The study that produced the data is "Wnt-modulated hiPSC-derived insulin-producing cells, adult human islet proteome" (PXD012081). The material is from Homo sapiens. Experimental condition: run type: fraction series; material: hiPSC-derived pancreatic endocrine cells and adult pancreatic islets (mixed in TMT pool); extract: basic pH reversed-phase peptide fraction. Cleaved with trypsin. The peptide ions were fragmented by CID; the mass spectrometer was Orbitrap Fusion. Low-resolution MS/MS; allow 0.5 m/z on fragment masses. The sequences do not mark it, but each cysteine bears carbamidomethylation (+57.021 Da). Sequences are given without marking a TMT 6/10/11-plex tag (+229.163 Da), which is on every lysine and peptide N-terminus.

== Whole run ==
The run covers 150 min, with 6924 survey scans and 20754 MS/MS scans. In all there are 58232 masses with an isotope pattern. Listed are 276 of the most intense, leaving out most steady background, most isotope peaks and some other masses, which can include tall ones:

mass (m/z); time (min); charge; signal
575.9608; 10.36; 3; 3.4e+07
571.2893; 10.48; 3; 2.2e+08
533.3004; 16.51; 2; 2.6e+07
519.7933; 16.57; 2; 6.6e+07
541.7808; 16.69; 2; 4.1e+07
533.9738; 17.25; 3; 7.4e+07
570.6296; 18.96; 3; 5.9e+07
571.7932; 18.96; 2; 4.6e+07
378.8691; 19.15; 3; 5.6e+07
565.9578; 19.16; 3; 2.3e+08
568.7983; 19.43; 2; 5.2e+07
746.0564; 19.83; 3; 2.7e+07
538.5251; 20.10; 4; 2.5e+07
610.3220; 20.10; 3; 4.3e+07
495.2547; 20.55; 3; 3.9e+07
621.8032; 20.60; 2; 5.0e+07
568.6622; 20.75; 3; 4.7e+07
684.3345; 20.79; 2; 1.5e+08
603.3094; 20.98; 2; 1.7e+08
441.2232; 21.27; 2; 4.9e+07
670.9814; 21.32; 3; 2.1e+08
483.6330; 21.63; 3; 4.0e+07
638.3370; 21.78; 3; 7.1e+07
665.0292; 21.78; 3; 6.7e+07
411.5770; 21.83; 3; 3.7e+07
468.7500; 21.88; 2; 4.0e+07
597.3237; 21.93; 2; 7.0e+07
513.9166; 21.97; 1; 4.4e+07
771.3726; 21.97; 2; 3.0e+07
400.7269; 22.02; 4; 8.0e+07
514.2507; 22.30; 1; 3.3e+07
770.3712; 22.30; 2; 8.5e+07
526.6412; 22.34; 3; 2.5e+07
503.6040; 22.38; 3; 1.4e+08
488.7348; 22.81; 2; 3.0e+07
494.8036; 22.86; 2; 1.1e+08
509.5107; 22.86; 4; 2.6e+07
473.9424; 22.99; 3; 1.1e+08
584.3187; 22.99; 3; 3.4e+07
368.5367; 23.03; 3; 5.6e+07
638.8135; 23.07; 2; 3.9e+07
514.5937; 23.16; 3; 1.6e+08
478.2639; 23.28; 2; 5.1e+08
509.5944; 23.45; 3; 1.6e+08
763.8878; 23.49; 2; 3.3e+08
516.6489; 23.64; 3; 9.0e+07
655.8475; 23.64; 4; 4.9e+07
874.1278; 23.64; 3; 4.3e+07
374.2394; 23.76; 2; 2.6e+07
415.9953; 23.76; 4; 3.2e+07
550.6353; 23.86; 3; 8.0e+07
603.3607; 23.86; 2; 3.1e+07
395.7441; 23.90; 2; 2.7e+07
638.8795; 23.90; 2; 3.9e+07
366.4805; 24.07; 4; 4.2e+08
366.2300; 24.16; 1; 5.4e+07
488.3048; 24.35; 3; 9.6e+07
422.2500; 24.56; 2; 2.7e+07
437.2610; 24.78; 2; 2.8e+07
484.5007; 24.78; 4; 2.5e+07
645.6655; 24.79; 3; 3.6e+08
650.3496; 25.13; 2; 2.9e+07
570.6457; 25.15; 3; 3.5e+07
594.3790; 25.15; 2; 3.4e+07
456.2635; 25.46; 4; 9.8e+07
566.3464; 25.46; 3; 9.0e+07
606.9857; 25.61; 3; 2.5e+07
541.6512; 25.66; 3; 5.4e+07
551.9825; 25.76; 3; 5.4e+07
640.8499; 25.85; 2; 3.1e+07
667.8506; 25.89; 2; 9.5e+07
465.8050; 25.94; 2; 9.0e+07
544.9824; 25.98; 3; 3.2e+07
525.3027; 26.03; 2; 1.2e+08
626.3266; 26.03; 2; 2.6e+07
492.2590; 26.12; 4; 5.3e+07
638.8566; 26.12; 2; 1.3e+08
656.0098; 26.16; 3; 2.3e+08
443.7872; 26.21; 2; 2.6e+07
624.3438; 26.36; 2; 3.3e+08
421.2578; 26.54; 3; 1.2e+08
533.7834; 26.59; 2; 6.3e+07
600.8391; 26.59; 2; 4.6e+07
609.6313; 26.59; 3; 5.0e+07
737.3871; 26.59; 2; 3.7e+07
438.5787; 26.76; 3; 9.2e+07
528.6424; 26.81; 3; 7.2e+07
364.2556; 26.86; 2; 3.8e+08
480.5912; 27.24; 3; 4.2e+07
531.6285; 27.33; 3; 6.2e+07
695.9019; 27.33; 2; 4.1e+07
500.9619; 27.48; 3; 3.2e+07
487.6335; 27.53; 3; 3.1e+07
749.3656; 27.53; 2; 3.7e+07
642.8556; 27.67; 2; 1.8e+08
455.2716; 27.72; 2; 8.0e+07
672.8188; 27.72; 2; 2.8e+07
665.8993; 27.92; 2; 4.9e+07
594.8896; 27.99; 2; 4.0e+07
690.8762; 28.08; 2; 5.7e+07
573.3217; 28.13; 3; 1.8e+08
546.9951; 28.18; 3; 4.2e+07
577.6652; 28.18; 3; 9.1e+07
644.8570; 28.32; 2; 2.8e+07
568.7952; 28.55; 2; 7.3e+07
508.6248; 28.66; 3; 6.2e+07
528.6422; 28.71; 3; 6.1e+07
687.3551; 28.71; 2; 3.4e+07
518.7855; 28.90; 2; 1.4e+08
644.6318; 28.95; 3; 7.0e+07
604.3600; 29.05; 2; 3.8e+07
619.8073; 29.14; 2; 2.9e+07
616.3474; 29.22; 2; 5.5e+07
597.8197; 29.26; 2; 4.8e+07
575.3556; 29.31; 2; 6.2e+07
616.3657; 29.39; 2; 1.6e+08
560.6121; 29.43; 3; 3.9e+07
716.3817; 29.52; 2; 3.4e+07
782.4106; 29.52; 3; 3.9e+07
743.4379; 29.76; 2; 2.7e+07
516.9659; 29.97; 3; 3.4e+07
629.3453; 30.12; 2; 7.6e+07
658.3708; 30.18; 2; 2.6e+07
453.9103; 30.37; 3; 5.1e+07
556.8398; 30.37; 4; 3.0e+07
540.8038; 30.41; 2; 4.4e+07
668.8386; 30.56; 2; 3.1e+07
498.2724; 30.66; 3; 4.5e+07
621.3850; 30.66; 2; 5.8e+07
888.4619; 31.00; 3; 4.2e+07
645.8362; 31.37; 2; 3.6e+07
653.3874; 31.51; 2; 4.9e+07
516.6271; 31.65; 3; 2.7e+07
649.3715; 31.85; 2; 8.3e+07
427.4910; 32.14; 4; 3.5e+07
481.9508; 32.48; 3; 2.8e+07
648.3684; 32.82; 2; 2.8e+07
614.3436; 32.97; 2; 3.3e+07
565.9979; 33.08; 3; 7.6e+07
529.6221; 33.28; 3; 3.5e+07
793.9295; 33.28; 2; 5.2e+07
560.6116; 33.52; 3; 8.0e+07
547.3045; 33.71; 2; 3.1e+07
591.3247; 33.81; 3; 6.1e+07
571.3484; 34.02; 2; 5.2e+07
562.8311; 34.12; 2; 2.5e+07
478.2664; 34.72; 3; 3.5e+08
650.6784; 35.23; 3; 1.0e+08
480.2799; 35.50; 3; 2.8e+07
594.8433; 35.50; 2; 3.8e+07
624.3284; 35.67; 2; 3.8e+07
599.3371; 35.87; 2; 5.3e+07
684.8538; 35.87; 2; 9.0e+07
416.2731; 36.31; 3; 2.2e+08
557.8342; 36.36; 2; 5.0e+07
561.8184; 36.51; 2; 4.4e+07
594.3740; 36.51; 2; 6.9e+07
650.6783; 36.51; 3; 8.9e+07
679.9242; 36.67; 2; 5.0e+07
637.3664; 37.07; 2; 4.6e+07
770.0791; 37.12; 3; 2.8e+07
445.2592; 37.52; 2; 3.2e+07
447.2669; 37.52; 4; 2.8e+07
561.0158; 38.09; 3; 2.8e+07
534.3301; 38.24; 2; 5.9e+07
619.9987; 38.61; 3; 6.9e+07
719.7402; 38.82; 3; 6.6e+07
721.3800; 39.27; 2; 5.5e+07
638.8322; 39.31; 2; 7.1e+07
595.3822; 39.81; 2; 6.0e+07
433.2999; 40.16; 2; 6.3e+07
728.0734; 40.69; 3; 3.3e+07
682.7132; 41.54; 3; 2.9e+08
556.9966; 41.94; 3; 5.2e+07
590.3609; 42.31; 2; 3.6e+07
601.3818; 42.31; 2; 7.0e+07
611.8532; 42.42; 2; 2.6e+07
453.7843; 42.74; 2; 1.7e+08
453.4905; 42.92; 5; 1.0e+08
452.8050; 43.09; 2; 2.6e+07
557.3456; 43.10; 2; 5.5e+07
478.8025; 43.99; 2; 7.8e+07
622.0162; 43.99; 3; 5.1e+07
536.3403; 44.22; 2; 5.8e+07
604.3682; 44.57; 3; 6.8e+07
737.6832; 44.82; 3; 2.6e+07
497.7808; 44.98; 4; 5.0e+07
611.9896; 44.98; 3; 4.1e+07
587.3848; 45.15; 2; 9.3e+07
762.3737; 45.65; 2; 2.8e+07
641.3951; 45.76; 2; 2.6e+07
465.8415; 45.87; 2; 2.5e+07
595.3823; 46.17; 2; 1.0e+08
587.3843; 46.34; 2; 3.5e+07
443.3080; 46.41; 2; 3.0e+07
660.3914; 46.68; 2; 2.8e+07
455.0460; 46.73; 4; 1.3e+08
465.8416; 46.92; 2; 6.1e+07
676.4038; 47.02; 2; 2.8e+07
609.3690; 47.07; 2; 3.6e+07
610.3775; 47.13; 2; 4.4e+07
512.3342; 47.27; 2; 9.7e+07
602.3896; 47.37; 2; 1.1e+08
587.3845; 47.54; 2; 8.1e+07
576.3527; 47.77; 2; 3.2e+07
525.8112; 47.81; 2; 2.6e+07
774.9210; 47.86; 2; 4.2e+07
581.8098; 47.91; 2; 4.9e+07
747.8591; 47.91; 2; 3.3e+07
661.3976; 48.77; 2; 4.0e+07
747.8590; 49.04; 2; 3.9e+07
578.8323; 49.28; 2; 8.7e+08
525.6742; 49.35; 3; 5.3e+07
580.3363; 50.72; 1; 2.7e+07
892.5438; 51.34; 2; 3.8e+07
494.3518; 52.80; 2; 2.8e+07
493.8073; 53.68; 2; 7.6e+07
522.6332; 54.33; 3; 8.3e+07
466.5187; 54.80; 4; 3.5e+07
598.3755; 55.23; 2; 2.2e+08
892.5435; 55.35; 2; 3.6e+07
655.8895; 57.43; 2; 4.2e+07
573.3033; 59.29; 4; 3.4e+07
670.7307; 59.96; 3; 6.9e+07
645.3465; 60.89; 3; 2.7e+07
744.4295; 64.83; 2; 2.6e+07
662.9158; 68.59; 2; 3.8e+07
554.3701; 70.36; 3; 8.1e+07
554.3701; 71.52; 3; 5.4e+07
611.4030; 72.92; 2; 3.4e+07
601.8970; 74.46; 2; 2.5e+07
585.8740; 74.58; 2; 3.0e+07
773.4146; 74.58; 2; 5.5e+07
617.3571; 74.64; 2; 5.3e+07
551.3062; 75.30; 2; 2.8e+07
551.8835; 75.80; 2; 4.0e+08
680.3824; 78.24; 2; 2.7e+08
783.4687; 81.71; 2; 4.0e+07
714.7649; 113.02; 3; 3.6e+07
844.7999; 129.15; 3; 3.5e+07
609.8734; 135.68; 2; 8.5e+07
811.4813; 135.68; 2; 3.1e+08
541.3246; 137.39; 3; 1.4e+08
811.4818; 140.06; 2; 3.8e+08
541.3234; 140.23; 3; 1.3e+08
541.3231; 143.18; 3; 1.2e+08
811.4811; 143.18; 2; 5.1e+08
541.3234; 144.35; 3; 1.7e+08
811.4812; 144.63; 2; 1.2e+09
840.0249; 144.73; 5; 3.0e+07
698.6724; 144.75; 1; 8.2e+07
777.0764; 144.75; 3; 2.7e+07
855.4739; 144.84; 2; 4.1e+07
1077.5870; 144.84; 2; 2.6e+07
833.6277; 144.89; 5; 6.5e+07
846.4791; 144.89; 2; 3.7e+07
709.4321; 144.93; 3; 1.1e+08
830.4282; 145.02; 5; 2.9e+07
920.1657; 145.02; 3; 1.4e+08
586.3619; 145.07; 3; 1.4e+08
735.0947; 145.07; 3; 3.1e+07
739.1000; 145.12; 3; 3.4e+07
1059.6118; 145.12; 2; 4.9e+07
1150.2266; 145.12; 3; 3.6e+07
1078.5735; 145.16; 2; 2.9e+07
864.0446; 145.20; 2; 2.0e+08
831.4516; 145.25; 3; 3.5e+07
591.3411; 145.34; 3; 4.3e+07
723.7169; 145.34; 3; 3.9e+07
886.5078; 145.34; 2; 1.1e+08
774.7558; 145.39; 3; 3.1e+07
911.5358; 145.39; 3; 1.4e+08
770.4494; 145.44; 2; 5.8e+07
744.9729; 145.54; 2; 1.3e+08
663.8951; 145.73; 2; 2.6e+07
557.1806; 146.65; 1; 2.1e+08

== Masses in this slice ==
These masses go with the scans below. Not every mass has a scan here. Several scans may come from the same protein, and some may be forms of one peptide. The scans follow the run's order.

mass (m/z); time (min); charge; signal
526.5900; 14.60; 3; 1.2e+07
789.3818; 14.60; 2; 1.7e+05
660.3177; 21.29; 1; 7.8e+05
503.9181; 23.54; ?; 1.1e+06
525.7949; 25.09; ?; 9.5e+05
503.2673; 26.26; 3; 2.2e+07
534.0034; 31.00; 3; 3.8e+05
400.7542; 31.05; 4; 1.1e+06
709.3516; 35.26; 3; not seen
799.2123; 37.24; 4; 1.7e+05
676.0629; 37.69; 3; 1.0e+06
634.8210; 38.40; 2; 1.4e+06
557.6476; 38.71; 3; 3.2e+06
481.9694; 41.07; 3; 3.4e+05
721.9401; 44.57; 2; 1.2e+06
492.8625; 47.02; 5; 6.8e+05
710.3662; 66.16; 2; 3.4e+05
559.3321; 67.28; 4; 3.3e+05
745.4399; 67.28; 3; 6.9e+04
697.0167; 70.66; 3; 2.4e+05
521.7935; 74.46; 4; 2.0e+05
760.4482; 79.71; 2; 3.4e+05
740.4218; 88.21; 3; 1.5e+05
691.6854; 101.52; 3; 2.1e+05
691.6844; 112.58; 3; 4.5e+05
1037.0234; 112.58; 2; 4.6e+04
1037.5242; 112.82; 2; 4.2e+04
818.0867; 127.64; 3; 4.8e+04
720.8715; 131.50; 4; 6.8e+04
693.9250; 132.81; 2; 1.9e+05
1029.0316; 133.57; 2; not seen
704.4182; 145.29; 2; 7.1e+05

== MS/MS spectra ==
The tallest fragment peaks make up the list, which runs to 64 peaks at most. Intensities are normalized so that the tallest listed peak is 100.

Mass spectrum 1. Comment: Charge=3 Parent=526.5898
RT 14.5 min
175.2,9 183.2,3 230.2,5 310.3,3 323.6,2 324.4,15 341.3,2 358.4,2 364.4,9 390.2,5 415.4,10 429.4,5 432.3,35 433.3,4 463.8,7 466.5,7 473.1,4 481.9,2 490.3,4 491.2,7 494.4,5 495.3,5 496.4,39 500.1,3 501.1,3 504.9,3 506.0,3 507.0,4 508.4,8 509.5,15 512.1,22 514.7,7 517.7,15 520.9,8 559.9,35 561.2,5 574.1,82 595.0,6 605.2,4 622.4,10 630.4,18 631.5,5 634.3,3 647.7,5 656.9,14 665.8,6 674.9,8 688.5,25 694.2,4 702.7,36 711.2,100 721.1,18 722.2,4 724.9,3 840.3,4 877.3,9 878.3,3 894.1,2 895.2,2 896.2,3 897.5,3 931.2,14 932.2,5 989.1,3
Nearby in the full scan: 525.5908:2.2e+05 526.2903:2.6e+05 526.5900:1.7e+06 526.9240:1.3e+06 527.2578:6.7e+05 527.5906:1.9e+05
Assigned peaks: 175.2 is y1 +R; 432.3 is y3 +PC; 561.2 is y4 +E; 721.1 is y5 +C; 931.2 is y7 +PI; 595.0 is y9++ +TR; 390.2 is b1 +C; 491.2 is b2 +T; 324.4 is b3++ +R; 429.4 is b5++ +PI; 509.5 is b6++ +C; 574.1 is b7++ +E; 622.4 is b8++ +P; 702.7 is b9++ +C; 630.4 is b3-NH3; 520.9 is precursor-H2O+++; 433.3 is y3 13C; 631.5 is b3-NH3 13C; 722.2 is y5 13C; 932.2 is y7 13C
Plausible peptides: {"CTRPICEPCR": "very high"}
Source protein: Keratin-associated protein 2-1 (KRTAP2-1, Q9BYU5) (or a close relative), a common contaminant

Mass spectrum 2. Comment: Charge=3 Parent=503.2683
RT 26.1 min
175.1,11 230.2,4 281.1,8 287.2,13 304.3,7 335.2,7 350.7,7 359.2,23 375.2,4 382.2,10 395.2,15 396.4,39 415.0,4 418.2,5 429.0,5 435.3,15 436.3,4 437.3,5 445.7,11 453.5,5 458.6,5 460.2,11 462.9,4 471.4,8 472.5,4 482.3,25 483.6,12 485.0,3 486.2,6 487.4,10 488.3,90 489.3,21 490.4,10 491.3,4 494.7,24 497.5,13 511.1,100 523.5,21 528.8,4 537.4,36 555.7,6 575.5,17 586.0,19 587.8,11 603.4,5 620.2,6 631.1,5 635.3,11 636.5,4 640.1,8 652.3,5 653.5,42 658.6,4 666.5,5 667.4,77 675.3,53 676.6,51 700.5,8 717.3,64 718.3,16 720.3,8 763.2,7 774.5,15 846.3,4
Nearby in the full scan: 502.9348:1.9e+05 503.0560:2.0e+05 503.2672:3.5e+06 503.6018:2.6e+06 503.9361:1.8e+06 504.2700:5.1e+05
Assigned peaks: 175.1 is y1 +R; 435.3 is y3 +PY; 717.3 is y6 +PNA; 437.3 is y7++ +R; 511.1 is y8++ +F; 575.5 is y9++ +E; 488.3 is b2 +EE; 635.3 is b3 +F; 396.4 is b4++ +R; 537.4 is b7++ +PNA; 586.0 is b8++ +P; 667.4 is b9++ +Y; 418.2 is y3-NH3; 774.5 is b4-NH3; 460.2 is a2; 359.2 is b1 or y6++; 497.5 is precursor-H2O+++; 436.3 is y3 13C; 718.3 is y6 13C
Plausible peptides: {"EEFRPNAPYR": "high"}
Source protein: 4-aminobutyrate aminotransferase, mitochondrial (ABAT, P80404)

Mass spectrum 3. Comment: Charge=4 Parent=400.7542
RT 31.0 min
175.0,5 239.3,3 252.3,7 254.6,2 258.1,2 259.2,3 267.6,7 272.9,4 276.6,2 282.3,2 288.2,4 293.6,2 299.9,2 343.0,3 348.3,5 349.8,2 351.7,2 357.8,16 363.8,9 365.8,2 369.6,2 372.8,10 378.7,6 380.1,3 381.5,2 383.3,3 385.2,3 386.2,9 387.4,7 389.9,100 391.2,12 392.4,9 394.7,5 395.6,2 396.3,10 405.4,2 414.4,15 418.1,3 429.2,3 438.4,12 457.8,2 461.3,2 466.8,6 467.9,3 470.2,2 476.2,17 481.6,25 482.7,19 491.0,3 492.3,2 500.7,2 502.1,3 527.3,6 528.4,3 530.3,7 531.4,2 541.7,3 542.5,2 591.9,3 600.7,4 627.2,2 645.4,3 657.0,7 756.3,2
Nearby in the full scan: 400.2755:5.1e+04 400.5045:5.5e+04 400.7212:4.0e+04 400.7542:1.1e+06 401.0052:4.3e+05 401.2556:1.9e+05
Assigned peaks: 175.0 is y1 +R; 288.2 is y2 +L; 530.3 is y4 +EL; 756.3 is y6 +PE; 429.2 is y7++ +T; 386.2 is b1 +R; 357.8 is b5+++; 438.4 is b7+++ +EL; 476.2 is b8+++ +L; 396.3 is precursor-H2O++++; 531.4 is y4 13C
Plausible peptides: {"RKTPEELLR": "very high"}
Source protein: Charged multivesicular body protein 2a (CHMP2A, O43633)

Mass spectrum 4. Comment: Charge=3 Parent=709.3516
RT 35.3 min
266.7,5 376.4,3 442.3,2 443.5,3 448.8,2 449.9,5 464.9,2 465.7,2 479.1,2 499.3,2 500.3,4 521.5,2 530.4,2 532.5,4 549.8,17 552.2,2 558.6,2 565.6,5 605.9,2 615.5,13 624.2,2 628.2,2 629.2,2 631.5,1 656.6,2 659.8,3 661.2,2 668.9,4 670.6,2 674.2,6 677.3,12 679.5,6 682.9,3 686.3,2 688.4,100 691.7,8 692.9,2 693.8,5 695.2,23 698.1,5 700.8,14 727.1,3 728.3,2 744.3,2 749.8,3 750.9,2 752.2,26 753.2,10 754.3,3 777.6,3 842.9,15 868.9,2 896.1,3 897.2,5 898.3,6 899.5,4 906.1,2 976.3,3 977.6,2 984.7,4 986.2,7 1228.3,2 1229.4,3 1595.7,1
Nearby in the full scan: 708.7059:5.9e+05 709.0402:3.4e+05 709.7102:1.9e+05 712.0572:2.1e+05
Assigned peaks: 532.5 is y2 +KR; 266.7 is y2++; 464.9 is y6++; 752.2 is b4; 682.9 is b10-H2O++; 753.2 is b4 13C
Plausible peptides: {"CSCDPGYELAPDKR": "high"}
Source protein: Bone morphogenetic protein 1 (BMP1, P13497)

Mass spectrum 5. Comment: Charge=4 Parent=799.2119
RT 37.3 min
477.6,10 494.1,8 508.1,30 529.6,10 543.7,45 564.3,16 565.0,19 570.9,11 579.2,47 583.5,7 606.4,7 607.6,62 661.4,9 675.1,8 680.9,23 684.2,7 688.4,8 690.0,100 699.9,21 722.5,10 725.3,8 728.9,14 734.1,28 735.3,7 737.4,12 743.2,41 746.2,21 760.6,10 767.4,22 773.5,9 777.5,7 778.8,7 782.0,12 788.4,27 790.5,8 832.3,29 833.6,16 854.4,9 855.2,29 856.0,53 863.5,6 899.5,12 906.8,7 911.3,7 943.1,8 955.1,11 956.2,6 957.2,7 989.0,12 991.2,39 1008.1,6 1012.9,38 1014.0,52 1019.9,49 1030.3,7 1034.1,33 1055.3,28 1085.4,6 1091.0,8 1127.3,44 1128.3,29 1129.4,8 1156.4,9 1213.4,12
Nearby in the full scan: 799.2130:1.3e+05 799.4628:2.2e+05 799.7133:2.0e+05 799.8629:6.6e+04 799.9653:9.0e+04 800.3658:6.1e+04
Assigned peaks: 477.6 is y2 +TK; 606.4 is y3 +E; 832.3 is y5 +PE; 1127.3 is y8 +PPT; 564.3 is y8++; 570.9 is y11+++ +PQK; 991.2 is y14++ +PSS; 661.4 is y14+++; 1019.9 is y15++ +G; 1055.3 is y16++ +A; 1091.0 is y17++ +A; 688.4 is b2 +TK; 508.1 is b5++ +PTQ; 543.7 is b6++ +A; 579.2 is b7++ +A; 607.6 is b8++ +G; 743.2 is b11++ +PSS; 1034.1 is b14++ +PQK; 690.0 is b14+++; 788.4 is b17+++ +PPT; 1128.3 is y8 13C
Plausible peptides: {"TKPTQAAGPSSPQKPPTPEETK": "very high"}
Source protein: DNA repair protein XRCC1 (XRCC1, P18887)

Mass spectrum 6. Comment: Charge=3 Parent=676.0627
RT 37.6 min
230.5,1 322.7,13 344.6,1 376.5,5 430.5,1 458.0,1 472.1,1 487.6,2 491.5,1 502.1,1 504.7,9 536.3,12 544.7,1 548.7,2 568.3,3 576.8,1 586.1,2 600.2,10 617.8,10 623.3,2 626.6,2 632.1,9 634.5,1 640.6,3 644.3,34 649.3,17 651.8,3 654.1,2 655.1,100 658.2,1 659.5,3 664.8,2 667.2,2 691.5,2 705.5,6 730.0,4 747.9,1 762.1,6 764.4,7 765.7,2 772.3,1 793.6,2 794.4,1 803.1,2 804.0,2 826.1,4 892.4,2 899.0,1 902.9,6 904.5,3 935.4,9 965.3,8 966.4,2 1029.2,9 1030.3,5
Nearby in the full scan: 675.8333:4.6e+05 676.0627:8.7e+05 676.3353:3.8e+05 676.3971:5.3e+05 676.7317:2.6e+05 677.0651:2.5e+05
Assigned peaks: 376.5 is y1 +K; 504.7 is y2 +Q; 617.8 is y3 +L; 644.3 is b2 +KG; 322.7 is b2++; 568.3 is b6++; 632.1 is b7++ +Q; 705.5 is b8++ +F; 762.1 is b9++ +L; 826.1 is b10++ +Q
Plausible peptides: {"KGNTM(+15.99)QQFLQK": "very high"}
Source protein: Protein FAM50A (FAM50A, Q14320)

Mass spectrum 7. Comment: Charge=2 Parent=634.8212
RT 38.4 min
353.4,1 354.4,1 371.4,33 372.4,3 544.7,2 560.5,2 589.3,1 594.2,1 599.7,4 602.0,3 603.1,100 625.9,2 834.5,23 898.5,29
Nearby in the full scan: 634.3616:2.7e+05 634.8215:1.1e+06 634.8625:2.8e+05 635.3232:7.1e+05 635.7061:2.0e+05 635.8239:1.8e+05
Assigned peaks: 371.4 is y3 +PVR; 898.5 is b5; 372.4 is y3 13C
Plausible peptides: {"M(+15.99)CFVDPVR": "low"}
Source protein: Zinc finger FYVE domain-containing protein 21 (ZFYVE21, Q9BQ24), if the peptide is right

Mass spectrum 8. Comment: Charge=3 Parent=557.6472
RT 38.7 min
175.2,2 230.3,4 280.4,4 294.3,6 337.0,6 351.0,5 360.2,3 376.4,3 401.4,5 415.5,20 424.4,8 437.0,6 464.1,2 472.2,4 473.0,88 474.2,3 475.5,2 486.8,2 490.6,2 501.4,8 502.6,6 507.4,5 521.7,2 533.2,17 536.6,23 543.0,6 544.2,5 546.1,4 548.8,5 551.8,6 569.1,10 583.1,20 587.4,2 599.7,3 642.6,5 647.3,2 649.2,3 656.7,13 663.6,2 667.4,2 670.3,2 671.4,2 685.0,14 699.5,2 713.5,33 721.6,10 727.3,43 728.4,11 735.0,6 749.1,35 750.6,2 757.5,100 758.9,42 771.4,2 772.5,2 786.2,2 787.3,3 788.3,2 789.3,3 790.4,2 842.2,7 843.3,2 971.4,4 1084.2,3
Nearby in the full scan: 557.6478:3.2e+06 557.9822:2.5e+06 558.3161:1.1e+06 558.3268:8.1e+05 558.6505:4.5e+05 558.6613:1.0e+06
Assigned peaks: 175.2 is y1 +R; 360.2 is y4 +GGA; 507.4 is y5 +F; 670.3 is y6 +Y; 727.3 is y7 +G; 971.4 is y9 +ED; 543.0 is y10++ +L; 587.4 is b1 +K; 294.3 is b1++; 415.5 is b3++ +LE; 473.0 is b4++ +D; 501.4 is b5++ +G; 583.1 is b6++ +Y; 656.7 is b7++ +F; 685.0 is b8++ +G; 713.5 is b9++ +G; 749.1 is b10++ +A; 728.4 is y7 13C
Plausible peptides: {"KLEDGYFGGAR": "very high"}
Source protein: Phosphorylase b kinase regulatory subunit alpha, liver isoform (PHKA2, P46019)

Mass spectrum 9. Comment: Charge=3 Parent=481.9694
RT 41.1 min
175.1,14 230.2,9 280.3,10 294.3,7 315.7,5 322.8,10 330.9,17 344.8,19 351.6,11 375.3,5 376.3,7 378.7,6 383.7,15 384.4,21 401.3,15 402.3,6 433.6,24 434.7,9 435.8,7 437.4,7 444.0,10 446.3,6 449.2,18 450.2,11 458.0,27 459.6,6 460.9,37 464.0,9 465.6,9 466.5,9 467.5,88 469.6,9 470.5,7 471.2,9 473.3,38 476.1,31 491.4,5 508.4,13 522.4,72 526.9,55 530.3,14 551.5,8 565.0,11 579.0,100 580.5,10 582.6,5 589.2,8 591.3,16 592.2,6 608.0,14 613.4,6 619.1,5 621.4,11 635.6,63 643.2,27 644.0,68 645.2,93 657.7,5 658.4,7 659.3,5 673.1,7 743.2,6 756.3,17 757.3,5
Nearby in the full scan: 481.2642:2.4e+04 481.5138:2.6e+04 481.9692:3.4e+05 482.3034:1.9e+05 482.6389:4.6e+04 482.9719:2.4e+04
Compared with scan 3, this peptide measures about 156.10 Da lighter. The peaks in common include scan 3's y1, y4 and y6.
Assigned peaks: 175.1 is y1 +R; 401.3 is y3 +LL; 530.3 is y4 +E; 756.3 is y6 +PE; 378.7 is y6++; 294.3 is b1++ +K; 344.8 is b2++ +T; 458.0 is b4++ +PE; 522.4 is b5++ +E; 579.0 is b6++ +L; 635.6 is b7++ +L; 476.1 is precursor-H2O+++; 402.3 is y3 13C; 757.3 is y6 13C
Plausible peptides: {"KTPEELLR": "very high"}
Source protein: Charged multivesicular body protein 2a (CHMP2A, O43633)

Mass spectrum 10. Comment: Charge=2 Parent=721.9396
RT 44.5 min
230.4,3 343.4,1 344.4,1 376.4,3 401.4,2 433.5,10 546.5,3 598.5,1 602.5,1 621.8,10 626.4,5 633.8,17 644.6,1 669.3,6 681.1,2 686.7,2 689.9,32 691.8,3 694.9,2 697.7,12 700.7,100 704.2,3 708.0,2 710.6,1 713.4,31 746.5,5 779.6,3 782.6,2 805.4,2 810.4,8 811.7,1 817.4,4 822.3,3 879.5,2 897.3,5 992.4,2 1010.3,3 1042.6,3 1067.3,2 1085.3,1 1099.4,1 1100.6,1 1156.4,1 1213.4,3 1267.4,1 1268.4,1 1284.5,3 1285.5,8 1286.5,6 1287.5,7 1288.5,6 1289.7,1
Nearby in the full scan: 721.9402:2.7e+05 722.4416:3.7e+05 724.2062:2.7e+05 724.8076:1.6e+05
Assigned peaks: 376.4 is y1 +K; 433.5 is y2 +G; 546.5 is y3 +I; 633.8 is y4 +S; 746.5 is y5 +I; 817.4 is y6 +A; 1042.6 is y8 +PQ; 626.4 is b5; 697.7 is b6 +A; 810.4 is b7 +I; 879.5 is b8-H2O; 782.6 is a7
Plausible peptides: {"GGGPQAISIGK": "very high"}
Source protein: Bone morphogenetic protein 1 (BMP1, P13497) (or a close relative)

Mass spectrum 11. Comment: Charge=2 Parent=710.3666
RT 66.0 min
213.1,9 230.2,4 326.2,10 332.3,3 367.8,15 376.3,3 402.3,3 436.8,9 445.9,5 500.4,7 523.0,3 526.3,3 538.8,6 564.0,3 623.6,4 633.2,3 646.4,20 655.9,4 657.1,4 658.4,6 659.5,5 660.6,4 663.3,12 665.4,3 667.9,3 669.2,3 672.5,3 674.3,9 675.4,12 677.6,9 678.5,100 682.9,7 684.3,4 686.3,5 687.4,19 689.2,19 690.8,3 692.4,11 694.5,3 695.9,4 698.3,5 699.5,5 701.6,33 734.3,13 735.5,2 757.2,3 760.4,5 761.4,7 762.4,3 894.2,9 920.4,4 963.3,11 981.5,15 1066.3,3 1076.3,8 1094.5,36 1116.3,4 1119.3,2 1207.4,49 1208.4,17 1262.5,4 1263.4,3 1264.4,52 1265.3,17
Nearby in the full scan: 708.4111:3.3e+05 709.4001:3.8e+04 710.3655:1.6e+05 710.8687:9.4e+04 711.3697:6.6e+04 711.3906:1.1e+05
Assigned peaks: 213.1 is y2 +GH; 326.2 is y3 +L; 526.3 is y5 +SL; 686.3 is y6 +C; 757.2 is y7 +A; 920.4 is y8 +Y; 500.4 is b3 +AAQ; 663.3 is b4 +Y; 734.3 is b5 +A; 894.2 is b6 +C; 981.5 is b7 +S; 1094.5 is b8 +L; 1207.4 is b9 +L; 1264.4 is b10 +G; 646.4 is b4-NH3; 963.3 is b7-H2O; 1076.3 is b8-H2O; 701.6 is precursor-H2O++; 735.5 is b5 13C; 1208.4 is b9 13C; 1265.3 is b10 13C
Plausible peptides: {"AAQYACSLLGH": "very high"}
Source protein: Peroxisomal membrane protein 11B (PEX11B, O96011)

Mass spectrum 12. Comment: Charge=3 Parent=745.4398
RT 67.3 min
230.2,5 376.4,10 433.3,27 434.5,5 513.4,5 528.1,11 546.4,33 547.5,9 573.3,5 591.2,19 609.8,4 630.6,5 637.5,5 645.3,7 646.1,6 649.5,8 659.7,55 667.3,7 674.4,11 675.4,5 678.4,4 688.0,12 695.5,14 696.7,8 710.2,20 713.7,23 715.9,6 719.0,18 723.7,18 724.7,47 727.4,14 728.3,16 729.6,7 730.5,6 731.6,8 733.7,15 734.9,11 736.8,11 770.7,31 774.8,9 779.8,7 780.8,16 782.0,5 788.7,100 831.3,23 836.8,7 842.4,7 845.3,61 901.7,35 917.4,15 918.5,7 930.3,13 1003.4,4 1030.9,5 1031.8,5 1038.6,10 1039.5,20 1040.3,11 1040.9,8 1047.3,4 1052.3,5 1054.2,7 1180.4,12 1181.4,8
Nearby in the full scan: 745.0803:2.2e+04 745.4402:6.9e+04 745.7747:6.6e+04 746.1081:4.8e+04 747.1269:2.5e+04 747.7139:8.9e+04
Assigned peaks: 376.4 is y1 +K; 433.3 is y2 +G; 546.4 is y3 +I; 917.4 is y6 +EEI; 528.1 is y7++ +H; 770.7 is y11++; 695.5 is b4; 591.2 is b8++; 845.3 is b12++; 901.7 is b13++ +I; 930.3 is b14++ +G; 678.4 is b4-NH3; 659.7 is b9++ or y4; 788.7 is b11++ or y5; 434.5 is y2 13C; 547.5 is y3 13C; 696.7 is b4 13C; 918.5 is y6 13C
Plausible peptides: {"LRPVPPYQHEEIIGK": "very high"}
Source protein: Zinc finger protein 618 (ZNF618, Q5T7W0)

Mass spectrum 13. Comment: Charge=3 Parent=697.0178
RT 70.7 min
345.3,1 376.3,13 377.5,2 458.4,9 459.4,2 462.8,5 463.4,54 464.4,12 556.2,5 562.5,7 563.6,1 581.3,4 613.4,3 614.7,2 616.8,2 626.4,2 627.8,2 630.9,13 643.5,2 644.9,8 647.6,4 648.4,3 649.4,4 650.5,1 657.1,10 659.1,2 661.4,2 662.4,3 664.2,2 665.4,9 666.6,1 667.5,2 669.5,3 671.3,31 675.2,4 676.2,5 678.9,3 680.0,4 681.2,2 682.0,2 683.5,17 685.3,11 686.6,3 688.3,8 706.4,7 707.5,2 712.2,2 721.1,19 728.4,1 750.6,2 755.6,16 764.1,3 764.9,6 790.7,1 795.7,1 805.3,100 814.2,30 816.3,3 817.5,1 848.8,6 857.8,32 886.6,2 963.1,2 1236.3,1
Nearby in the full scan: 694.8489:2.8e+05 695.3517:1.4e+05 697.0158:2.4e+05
Assigned peaks: 376.3 is y1 +K; 463.4 is y2 +S; 562.5 is y3 +V; 649.4 is y4 +S; 706.4 is y5 +G; 458.4 is b2 +DI; 669.5 is b4 +PN; 613.4 is b8++; 657.1 is b9++ +S; 721.1 is b11++ +AG; 814.2 is b13++ +SV; 857.8 is b14++ +S; 688.3 is y5-H2O; 683.5 is b10-H2O++; 755.6 is b12-H2O++; 805.3 is b13-H2O++; 459.4 is b2 13C; 464.4 is y2 13C; 563.6 is y3 13C; 650.5 is y4 13C; 707.5 is y5 13C
Plausible peptides: {"DIPNM(+15.99)FM(+15.99)DSAGSVSK": "very high"}
Source protein: Erlin-2 (ERLIN2, O94905)

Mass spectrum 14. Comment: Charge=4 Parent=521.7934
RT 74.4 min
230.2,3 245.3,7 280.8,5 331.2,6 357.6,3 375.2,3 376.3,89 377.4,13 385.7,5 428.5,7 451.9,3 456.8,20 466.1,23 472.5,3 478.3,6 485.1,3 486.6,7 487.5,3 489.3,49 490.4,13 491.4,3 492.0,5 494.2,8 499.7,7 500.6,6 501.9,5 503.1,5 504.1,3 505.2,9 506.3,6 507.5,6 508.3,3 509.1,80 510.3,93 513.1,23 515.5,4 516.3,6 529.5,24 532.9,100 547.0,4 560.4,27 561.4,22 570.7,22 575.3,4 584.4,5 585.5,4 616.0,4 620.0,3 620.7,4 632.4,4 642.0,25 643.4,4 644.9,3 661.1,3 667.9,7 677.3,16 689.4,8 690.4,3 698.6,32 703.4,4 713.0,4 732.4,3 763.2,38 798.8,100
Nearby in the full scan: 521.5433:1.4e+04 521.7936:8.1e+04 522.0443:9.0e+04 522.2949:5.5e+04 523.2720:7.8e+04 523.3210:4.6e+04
Assigned peaks: 376.3 is y1 +K; 489.3 is y2 +L; 560.4 is y3 +A; 689.4 is y4 +E; 677.3 is y9++; 732.4 is b5; 642.0 is b9++; 698.6 is b10++ +L; 466.1 is b10+++; 798.8 is b12++ +EA; 532.9 is b12+++; 643.4 is b4-H2O; 509.1 is y11+++ or b11+++; 763.2 is y11++ or b11++; 377.4 is y1 13C; 490.4 is y2 13C; 690.4 is y4 13C
Plausible peptides: {"SENTAIHHYLEALK": "very high"}
Source protein: Interferon-induced protein with tetratricopeptide repeats 5 (IFIT5, Q13325)

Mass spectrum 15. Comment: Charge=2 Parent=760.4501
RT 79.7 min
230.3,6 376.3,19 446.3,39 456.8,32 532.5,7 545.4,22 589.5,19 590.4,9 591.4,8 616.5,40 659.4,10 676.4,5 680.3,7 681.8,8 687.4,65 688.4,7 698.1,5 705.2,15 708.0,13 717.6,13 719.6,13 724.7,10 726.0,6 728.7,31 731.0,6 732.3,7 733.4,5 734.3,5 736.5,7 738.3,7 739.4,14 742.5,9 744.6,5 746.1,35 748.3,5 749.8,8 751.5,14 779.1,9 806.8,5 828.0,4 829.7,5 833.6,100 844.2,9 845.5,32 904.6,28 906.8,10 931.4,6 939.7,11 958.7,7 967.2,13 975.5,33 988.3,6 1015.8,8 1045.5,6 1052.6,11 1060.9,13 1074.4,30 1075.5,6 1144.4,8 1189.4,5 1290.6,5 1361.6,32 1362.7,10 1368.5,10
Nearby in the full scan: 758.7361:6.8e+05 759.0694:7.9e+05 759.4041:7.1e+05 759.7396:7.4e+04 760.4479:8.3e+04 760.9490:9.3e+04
Assigned peaks: 376.3 is y1 +K; 532.5 is y3 +GV; 589.5 is y4 +G; 736.5 is y5 +F; 833.6 is y6 +P; 904.6 is y7 +A; 975.5 is y8 +A; 446.3 is b2 +TD; 545.4 is b3 +V; 616.5 is b4 +A; 687.4 is b5 +A; 1045.5 is b9; 719.6 is y5-NH3; 958.7 is y8-NH3; 659.4 is a5; 751.5 is precursor-H2O++; 590.4 is y4 13C; 688.4 is b5 13C
Plausible peptides: {"TDVAAPFGGVK": "very high"}
Source protein: Mitochondrial 10-formyltetrahydrofolate dehydrogenase (ALDH1L2, Q3SY69)

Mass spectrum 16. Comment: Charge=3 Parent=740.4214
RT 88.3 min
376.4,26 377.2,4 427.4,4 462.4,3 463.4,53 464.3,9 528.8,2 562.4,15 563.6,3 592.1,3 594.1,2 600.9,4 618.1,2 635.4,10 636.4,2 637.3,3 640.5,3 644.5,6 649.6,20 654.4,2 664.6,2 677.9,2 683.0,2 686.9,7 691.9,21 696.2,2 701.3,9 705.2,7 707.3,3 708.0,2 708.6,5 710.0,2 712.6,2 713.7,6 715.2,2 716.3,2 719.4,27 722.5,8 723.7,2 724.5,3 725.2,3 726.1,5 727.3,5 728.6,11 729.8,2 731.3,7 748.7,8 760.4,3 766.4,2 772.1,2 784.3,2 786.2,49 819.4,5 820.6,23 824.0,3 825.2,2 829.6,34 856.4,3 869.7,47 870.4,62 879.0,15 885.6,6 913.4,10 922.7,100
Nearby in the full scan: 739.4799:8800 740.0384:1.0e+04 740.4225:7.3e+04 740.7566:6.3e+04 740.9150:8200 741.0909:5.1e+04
Assigned peaks: 376.4 is y1 +K; 463.4 is y2 +S; 562.4 is y3 +V; 649.6 is y4 +S; 748.7 is y5 +V; 870.4 is y15++; 600.9 is b9++; 644.5 is b10++ +S; 701.3 is b11++ +L; 786.2 is b13++ +AV; 829.6 is b14++ +S; 879.0 is b15++ +V; 922.7 is b16++ +S; 635.4 is b10-H2O++; 691.9 is b11-H2O++; 820.6 is b14-H2O++; 377.2 is y1 13C; 563.6 is y3 13C
Plausible peptides: {"HNLYVAESGSLAVSVSK": "very high"}
Source protein: Chymotrypsin-like elastase family member 2A (CELA2A, P08217) (or a close relative)

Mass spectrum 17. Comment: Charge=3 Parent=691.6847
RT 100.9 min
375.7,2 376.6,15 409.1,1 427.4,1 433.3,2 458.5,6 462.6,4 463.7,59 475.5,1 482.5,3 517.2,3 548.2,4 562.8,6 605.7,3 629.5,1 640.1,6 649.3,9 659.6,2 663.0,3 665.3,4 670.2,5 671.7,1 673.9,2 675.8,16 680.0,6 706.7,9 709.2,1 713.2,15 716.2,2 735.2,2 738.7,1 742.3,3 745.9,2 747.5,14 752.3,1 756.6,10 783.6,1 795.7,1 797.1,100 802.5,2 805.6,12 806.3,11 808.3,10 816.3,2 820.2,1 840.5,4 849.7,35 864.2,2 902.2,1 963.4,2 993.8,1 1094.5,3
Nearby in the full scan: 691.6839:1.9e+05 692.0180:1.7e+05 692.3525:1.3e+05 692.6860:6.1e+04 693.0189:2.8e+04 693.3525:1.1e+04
Against scan 13, this peptide measures about 16.00 Da lighter. Shared peaks include that scan's b2, y1, y2 and y5. Moved by the same mass, divided by the ion's charge: that scan's b8++ to 605.7, b9++ to 649.3, b11++ to 713.2, b13++ to 806.3, b14++ to 849.7.
Assigned peaks: 376.6 is y1 +K; 463.7 is y2 +S; 706.7 is y5 +GSV; 458.5 is b2 +DI; 548.2 is b7++; 605.7 is b8++ +D; 649.3 is b9++ +S; 713.2 is b11++ +AG; 756.6 is b12++ +S; 806.3 is b13++ +V; 849.7 is b14++ +S; 640.1 is b9-H2O++; 675.8 is b10-H2O++; 747.5 is b12-H2O++; 797.1 is b13-H2O++
Plausible peptides: {"DIPNM(+15.99)FMDSAGSVSK": "very high"}
Source protein: Erlin-2 (ERLIN2, O94905)

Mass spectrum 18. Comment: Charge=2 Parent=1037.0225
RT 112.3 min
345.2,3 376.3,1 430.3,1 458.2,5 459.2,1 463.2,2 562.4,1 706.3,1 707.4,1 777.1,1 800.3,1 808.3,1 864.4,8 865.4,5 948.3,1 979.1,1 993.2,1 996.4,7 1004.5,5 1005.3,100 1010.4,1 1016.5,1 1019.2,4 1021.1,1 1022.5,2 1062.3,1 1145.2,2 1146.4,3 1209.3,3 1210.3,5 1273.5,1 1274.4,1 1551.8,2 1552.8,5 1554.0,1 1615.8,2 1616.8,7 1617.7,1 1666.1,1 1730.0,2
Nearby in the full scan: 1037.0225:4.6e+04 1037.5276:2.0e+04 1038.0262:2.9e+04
The same neutral mass as scan 17, at another charge, but 11 min later. A modification may sit on another residue here, which would move the fragments between the two sites. Recurring here: that scan's b2, y1, y2 and y5.
Assigned peaks: 376.3 is y1 +K; 463.2 is y2 +S; 706.3 is y5 +GSV; 864.4 is y7 +SA; 345.2 is b1 +D; 458.2 is b2 +I; 1209.3 is b8; 459.2 is b2 13C; 865.4 is y7 13C
Plausible peptides: {"DIPNMFM(+15.99)DSAGSVSK": "high"}
Source protein: Erlin-2 (ERLIN2, O94905)

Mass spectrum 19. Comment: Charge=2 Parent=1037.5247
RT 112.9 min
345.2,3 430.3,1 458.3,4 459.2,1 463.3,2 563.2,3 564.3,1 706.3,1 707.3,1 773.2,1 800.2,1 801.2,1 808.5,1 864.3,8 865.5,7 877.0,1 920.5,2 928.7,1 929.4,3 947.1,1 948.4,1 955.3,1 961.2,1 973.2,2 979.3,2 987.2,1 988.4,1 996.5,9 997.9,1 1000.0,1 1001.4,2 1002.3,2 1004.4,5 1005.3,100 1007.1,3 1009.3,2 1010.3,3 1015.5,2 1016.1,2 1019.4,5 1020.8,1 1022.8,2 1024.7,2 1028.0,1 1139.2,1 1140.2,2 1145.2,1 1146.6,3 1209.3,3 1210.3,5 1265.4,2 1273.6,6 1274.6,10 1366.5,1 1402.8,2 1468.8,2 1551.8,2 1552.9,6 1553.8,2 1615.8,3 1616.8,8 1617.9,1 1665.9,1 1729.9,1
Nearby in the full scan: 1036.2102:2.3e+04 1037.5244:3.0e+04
Assigned peaks: 463.3 is y2 +SK; 864.3 is y7; 1273.6 is y10 +FM(+15.99)D; 1615.8 is y13 +PNM; 345.2 is b1 +D; 458.3 is b2 +I; 929.4 is b6-H2O; 459.2 is b2 13C
Plausible peptides: {"DIPNMFM(+15.99)DSAGSVSK as its M+1 isotope": "moderate"}
Source protein: Erlin-2 (ERLIN2, O94905), if the peptide is right

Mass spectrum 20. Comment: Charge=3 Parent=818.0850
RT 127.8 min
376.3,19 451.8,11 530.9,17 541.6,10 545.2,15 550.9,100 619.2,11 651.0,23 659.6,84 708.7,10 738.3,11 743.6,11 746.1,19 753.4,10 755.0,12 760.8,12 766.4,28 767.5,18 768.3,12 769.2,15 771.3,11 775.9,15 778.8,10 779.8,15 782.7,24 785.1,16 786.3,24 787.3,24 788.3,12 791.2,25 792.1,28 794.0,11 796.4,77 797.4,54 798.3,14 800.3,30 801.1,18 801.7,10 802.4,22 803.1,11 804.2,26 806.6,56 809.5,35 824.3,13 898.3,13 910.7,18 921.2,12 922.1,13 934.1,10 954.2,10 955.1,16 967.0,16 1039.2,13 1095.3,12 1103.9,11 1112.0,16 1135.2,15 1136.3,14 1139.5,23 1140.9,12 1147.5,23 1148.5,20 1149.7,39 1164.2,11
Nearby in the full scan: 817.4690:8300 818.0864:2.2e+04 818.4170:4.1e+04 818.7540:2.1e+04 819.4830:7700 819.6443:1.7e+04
Assigned peaks: 806.6 is y6; 775.9 is y12++; 451.8 is b4++; 766.4 is b9++; 1139.5 is b15++; 659.6 is b7++ or y5
Plausible peptides: {"SKNNWNDVDDFNWLAR": "very high"}
Source protein: Tubulin-specific chaperone C (TBCC, Q15814)

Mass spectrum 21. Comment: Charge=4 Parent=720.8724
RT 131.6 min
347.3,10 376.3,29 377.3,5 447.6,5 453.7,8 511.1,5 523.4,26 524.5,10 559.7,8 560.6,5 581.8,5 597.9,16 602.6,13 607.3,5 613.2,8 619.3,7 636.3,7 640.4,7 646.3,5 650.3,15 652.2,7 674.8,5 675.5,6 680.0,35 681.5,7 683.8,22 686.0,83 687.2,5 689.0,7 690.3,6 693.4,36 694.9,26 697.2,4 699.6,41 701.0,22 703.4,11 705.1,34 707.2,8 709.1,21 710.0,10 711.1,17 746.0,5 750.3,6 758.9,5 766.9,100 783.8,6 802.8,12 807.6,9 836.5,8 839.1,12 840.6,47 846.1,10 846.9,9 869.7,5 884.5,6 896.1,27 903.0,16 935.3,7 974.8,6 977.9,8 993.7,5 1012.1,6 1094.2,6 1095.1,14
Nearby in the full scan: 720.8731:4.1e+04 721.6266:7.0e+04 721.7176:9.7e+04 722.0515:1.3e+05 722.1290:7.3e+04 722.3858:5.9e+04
Assigned peaks: 376.3 is y1 +K; 693.4 is y4 +PGY; 347.3 is y4++; 840.6 is y5 +M(+15.99); 602.6 is y8++ +IYS; 896.1 is b14++; 597.9 is b14+++; 675.5 is y4-H2O; 377.3 is y1 13C
Plausible peptides: {"HTHEGDPLESVVFIYSM(+15.99)PGYK": "high"}
Source protein: Twinfilin-2 (TWF2, Q6IBS0)

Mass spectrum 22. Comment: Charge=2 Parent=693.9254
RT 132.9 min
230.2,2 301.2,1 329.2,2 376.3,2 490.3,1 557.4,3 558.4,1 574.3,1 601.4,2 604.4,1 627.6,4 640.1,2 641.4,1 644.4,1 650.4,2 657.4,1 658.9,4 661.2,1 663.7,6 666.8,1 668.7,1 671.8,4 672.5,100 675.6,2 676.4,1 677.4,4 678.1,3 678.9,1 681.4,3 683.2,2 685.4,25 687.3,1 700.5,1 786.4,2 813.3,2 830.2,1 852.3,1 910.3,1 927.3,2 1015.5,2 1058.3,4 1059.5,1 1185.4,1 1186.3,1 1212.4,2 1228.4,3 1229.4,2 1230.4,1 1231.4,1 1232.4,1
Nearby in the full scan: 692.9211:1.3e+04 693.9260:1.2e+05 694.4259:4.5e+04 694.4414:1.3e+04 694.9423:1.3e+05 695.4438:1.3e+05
Assigned peaks: none
Plausible peptides: {"VTQEPRAK": "very low"}
Source protein: Zinc finger MYND domain-containing protein 11 (ZMYND11, Q15326), if the peptide is right

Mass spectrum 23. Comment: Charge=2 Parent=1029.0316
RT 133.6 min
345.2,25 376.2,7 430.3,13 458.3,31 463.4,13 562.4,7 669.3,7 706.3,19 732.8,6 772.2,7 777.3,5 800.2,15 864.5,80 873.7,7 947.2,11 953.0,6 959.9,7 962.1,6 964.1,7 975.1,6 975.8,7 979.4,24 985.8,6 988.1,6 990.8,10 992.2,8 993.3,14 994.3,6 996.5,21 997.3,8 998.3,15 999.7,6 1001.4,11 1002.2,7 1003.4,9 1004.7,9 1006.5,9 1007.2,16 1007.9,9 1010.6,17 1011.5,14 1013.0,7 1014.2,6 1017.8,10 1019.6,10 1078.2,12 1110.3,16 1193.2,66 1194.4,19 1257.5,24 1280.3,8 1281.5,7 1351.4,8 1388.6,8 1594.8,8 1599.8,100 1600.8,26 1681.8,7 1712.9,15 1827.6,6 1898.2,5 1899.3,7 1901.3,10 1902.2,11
Against scan 18, the neutral mass is about 15.98 Da lighter. Recurring here: scan 18's b1, b2, y1, y2, y5 and y7. Moved by the same mass: scan 18's b8 to 1193.2.
Assigned peaks: 376.2 is y1 +K; 463.4 is y2 +S; 562.4 is y3 +V; 706.3 is y5 +GS; 777.3 is y6 +A; 864.5 is y7 +S; 979.4 is y8 +D; 1110.3 is y9 +M; 1257.5 is y10 +F; 1388.6 is y11 +M; 1599.8 is y13 +PN; 1712.9 is y14 +I; 345.2 is b1 +D; 458.3 is b2 +I; 669.3 is b4 +PN; 800.2 is b5 +M; 947.2 is b6 +F; 1078.2 is b7 +M; 1193.2 is b8 +D; 1280.3 is b9 +S; 1351.4 is b10 +A; 1594.8 is b13 +GSV; 1681.8 is b14 +S; 430.3 is a2; 772.2 is a5; 1194.4 is b8 13C; 1281.5 is b9 13C; 1600.8 is y13 13C
Plausible peptides: {"DIPNMFMDSAGSVSK": "high"}
Source protein: Erlin-2 (ERLIN2, O94905)

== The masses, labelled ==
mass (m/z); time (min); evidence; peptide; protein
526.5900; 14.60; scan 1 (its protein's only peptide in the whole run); CTRPICEPCR; KRTAP2-1 (or a close relative), a contaminant (rests on one peptide)
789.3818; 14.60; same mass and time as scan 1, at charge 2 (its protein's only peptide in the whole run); CTRPICEPCR; KRTAP2-1 (or a close relative), a contaminant (rests on one peptide)
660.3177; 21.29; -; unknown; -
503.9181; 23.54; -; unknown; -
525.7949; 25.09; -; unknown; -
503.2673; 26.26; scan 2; EEFRPNAPYR; ABAT
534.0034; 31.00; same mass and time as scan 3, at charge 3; RKTPEELLR; CHMP2A
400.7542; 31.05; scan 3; RKTPEELLR; CHMP2A
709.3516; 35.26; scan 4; CSCDPGYELAPDKR; BMP1
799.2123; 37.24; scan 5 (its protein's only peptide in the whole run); TKPTQAAGPSSPQKPPTPEETK; XRCC1 (rests on one peptide)
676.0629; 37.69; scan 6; KGNTM(+15.99)QQFLQK; FAM50A
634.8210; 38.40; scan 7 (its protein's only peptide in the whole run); M(+15.99)CFVDPVR (uncertain); ZFYVE21, if the peptide is right (rests on one peptide)
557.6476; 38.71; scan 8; KLEDGYFGGAR; PHKA2
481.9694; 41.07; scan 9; KTPEELLR; CHMP2A
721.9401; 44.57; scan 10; GGGPQAISIGK; BMP1 (or a close relative)
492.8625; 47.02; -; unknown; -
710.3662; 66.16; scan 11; AAQYACSLLGH; PEX11B
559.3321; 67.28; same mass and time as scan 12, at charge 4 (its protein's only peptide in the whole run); LRPVPPYQHEEIIGK; ZNF618 (rests on one peptide)
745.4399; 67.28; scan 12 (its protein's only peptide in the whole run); LRPVPPYQHEEIIGK; ZNF618 (rests on one peptide)
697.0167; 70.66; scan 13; DIPNM(+15.99)FM(+15.99)DSAGSVSK; ERLIN2
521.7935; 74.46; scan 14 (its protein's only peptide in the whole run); SENTAIHHYLEALK; IFIT5 (rests on one peptide)
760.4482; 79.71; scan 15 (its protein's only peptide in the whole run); TDVAAPFGGVK; ALDH1L2 (rests on one peptide)
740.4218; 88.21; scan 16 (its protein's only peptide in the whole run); HNLYVAESGSLAVSVSK; CELA2A (or a close relative) (rests on one peptide)
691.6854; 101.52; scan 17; DIPNM(+15.99)FMDSAGSVSK; ERLIN2
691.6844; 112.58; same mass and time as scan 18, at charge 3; DIPNMFM(+15.99)DSAGSVSK; ERLIN2
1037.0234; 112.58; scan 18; DIPNMFM(+15.99)DSAGSVSK; ERLIN2
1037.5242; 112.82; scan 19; DIPNMFM(+15.99)DSAGSVSK as its M+1 isotope (uncertain); ERLIN2, if the peptide is right
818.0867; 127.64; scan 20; SKNNWNDVDDFNWLAR; TBCC
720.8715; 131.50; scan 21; HTHEGDPLESVVFIYSM(+15.99)PGYK; TWF2
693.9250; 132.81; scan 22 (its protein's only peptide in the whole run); VTQEPRAK (only a guess); ZMYND11, if the peptide is right (rests on one peptide)
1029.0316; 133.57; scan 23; DIPNMFMDSAGSVSK; ERLIN2
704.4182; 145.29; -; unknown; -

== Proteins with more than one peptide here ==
- Scans 3 and 9: 2 peptides of Charged multivesicular body protein 2a (CHMP2A, O43633). These scans cover residues 8-16 of its 222 residues.
- Scans 4 and 10: 2 peptides of Bone morphogenetic protein 1 (BMP1, P13497). These scans cover residues 193-203 and 572-585 of its 986 residues. 1 of the peptides could also come from a close relative.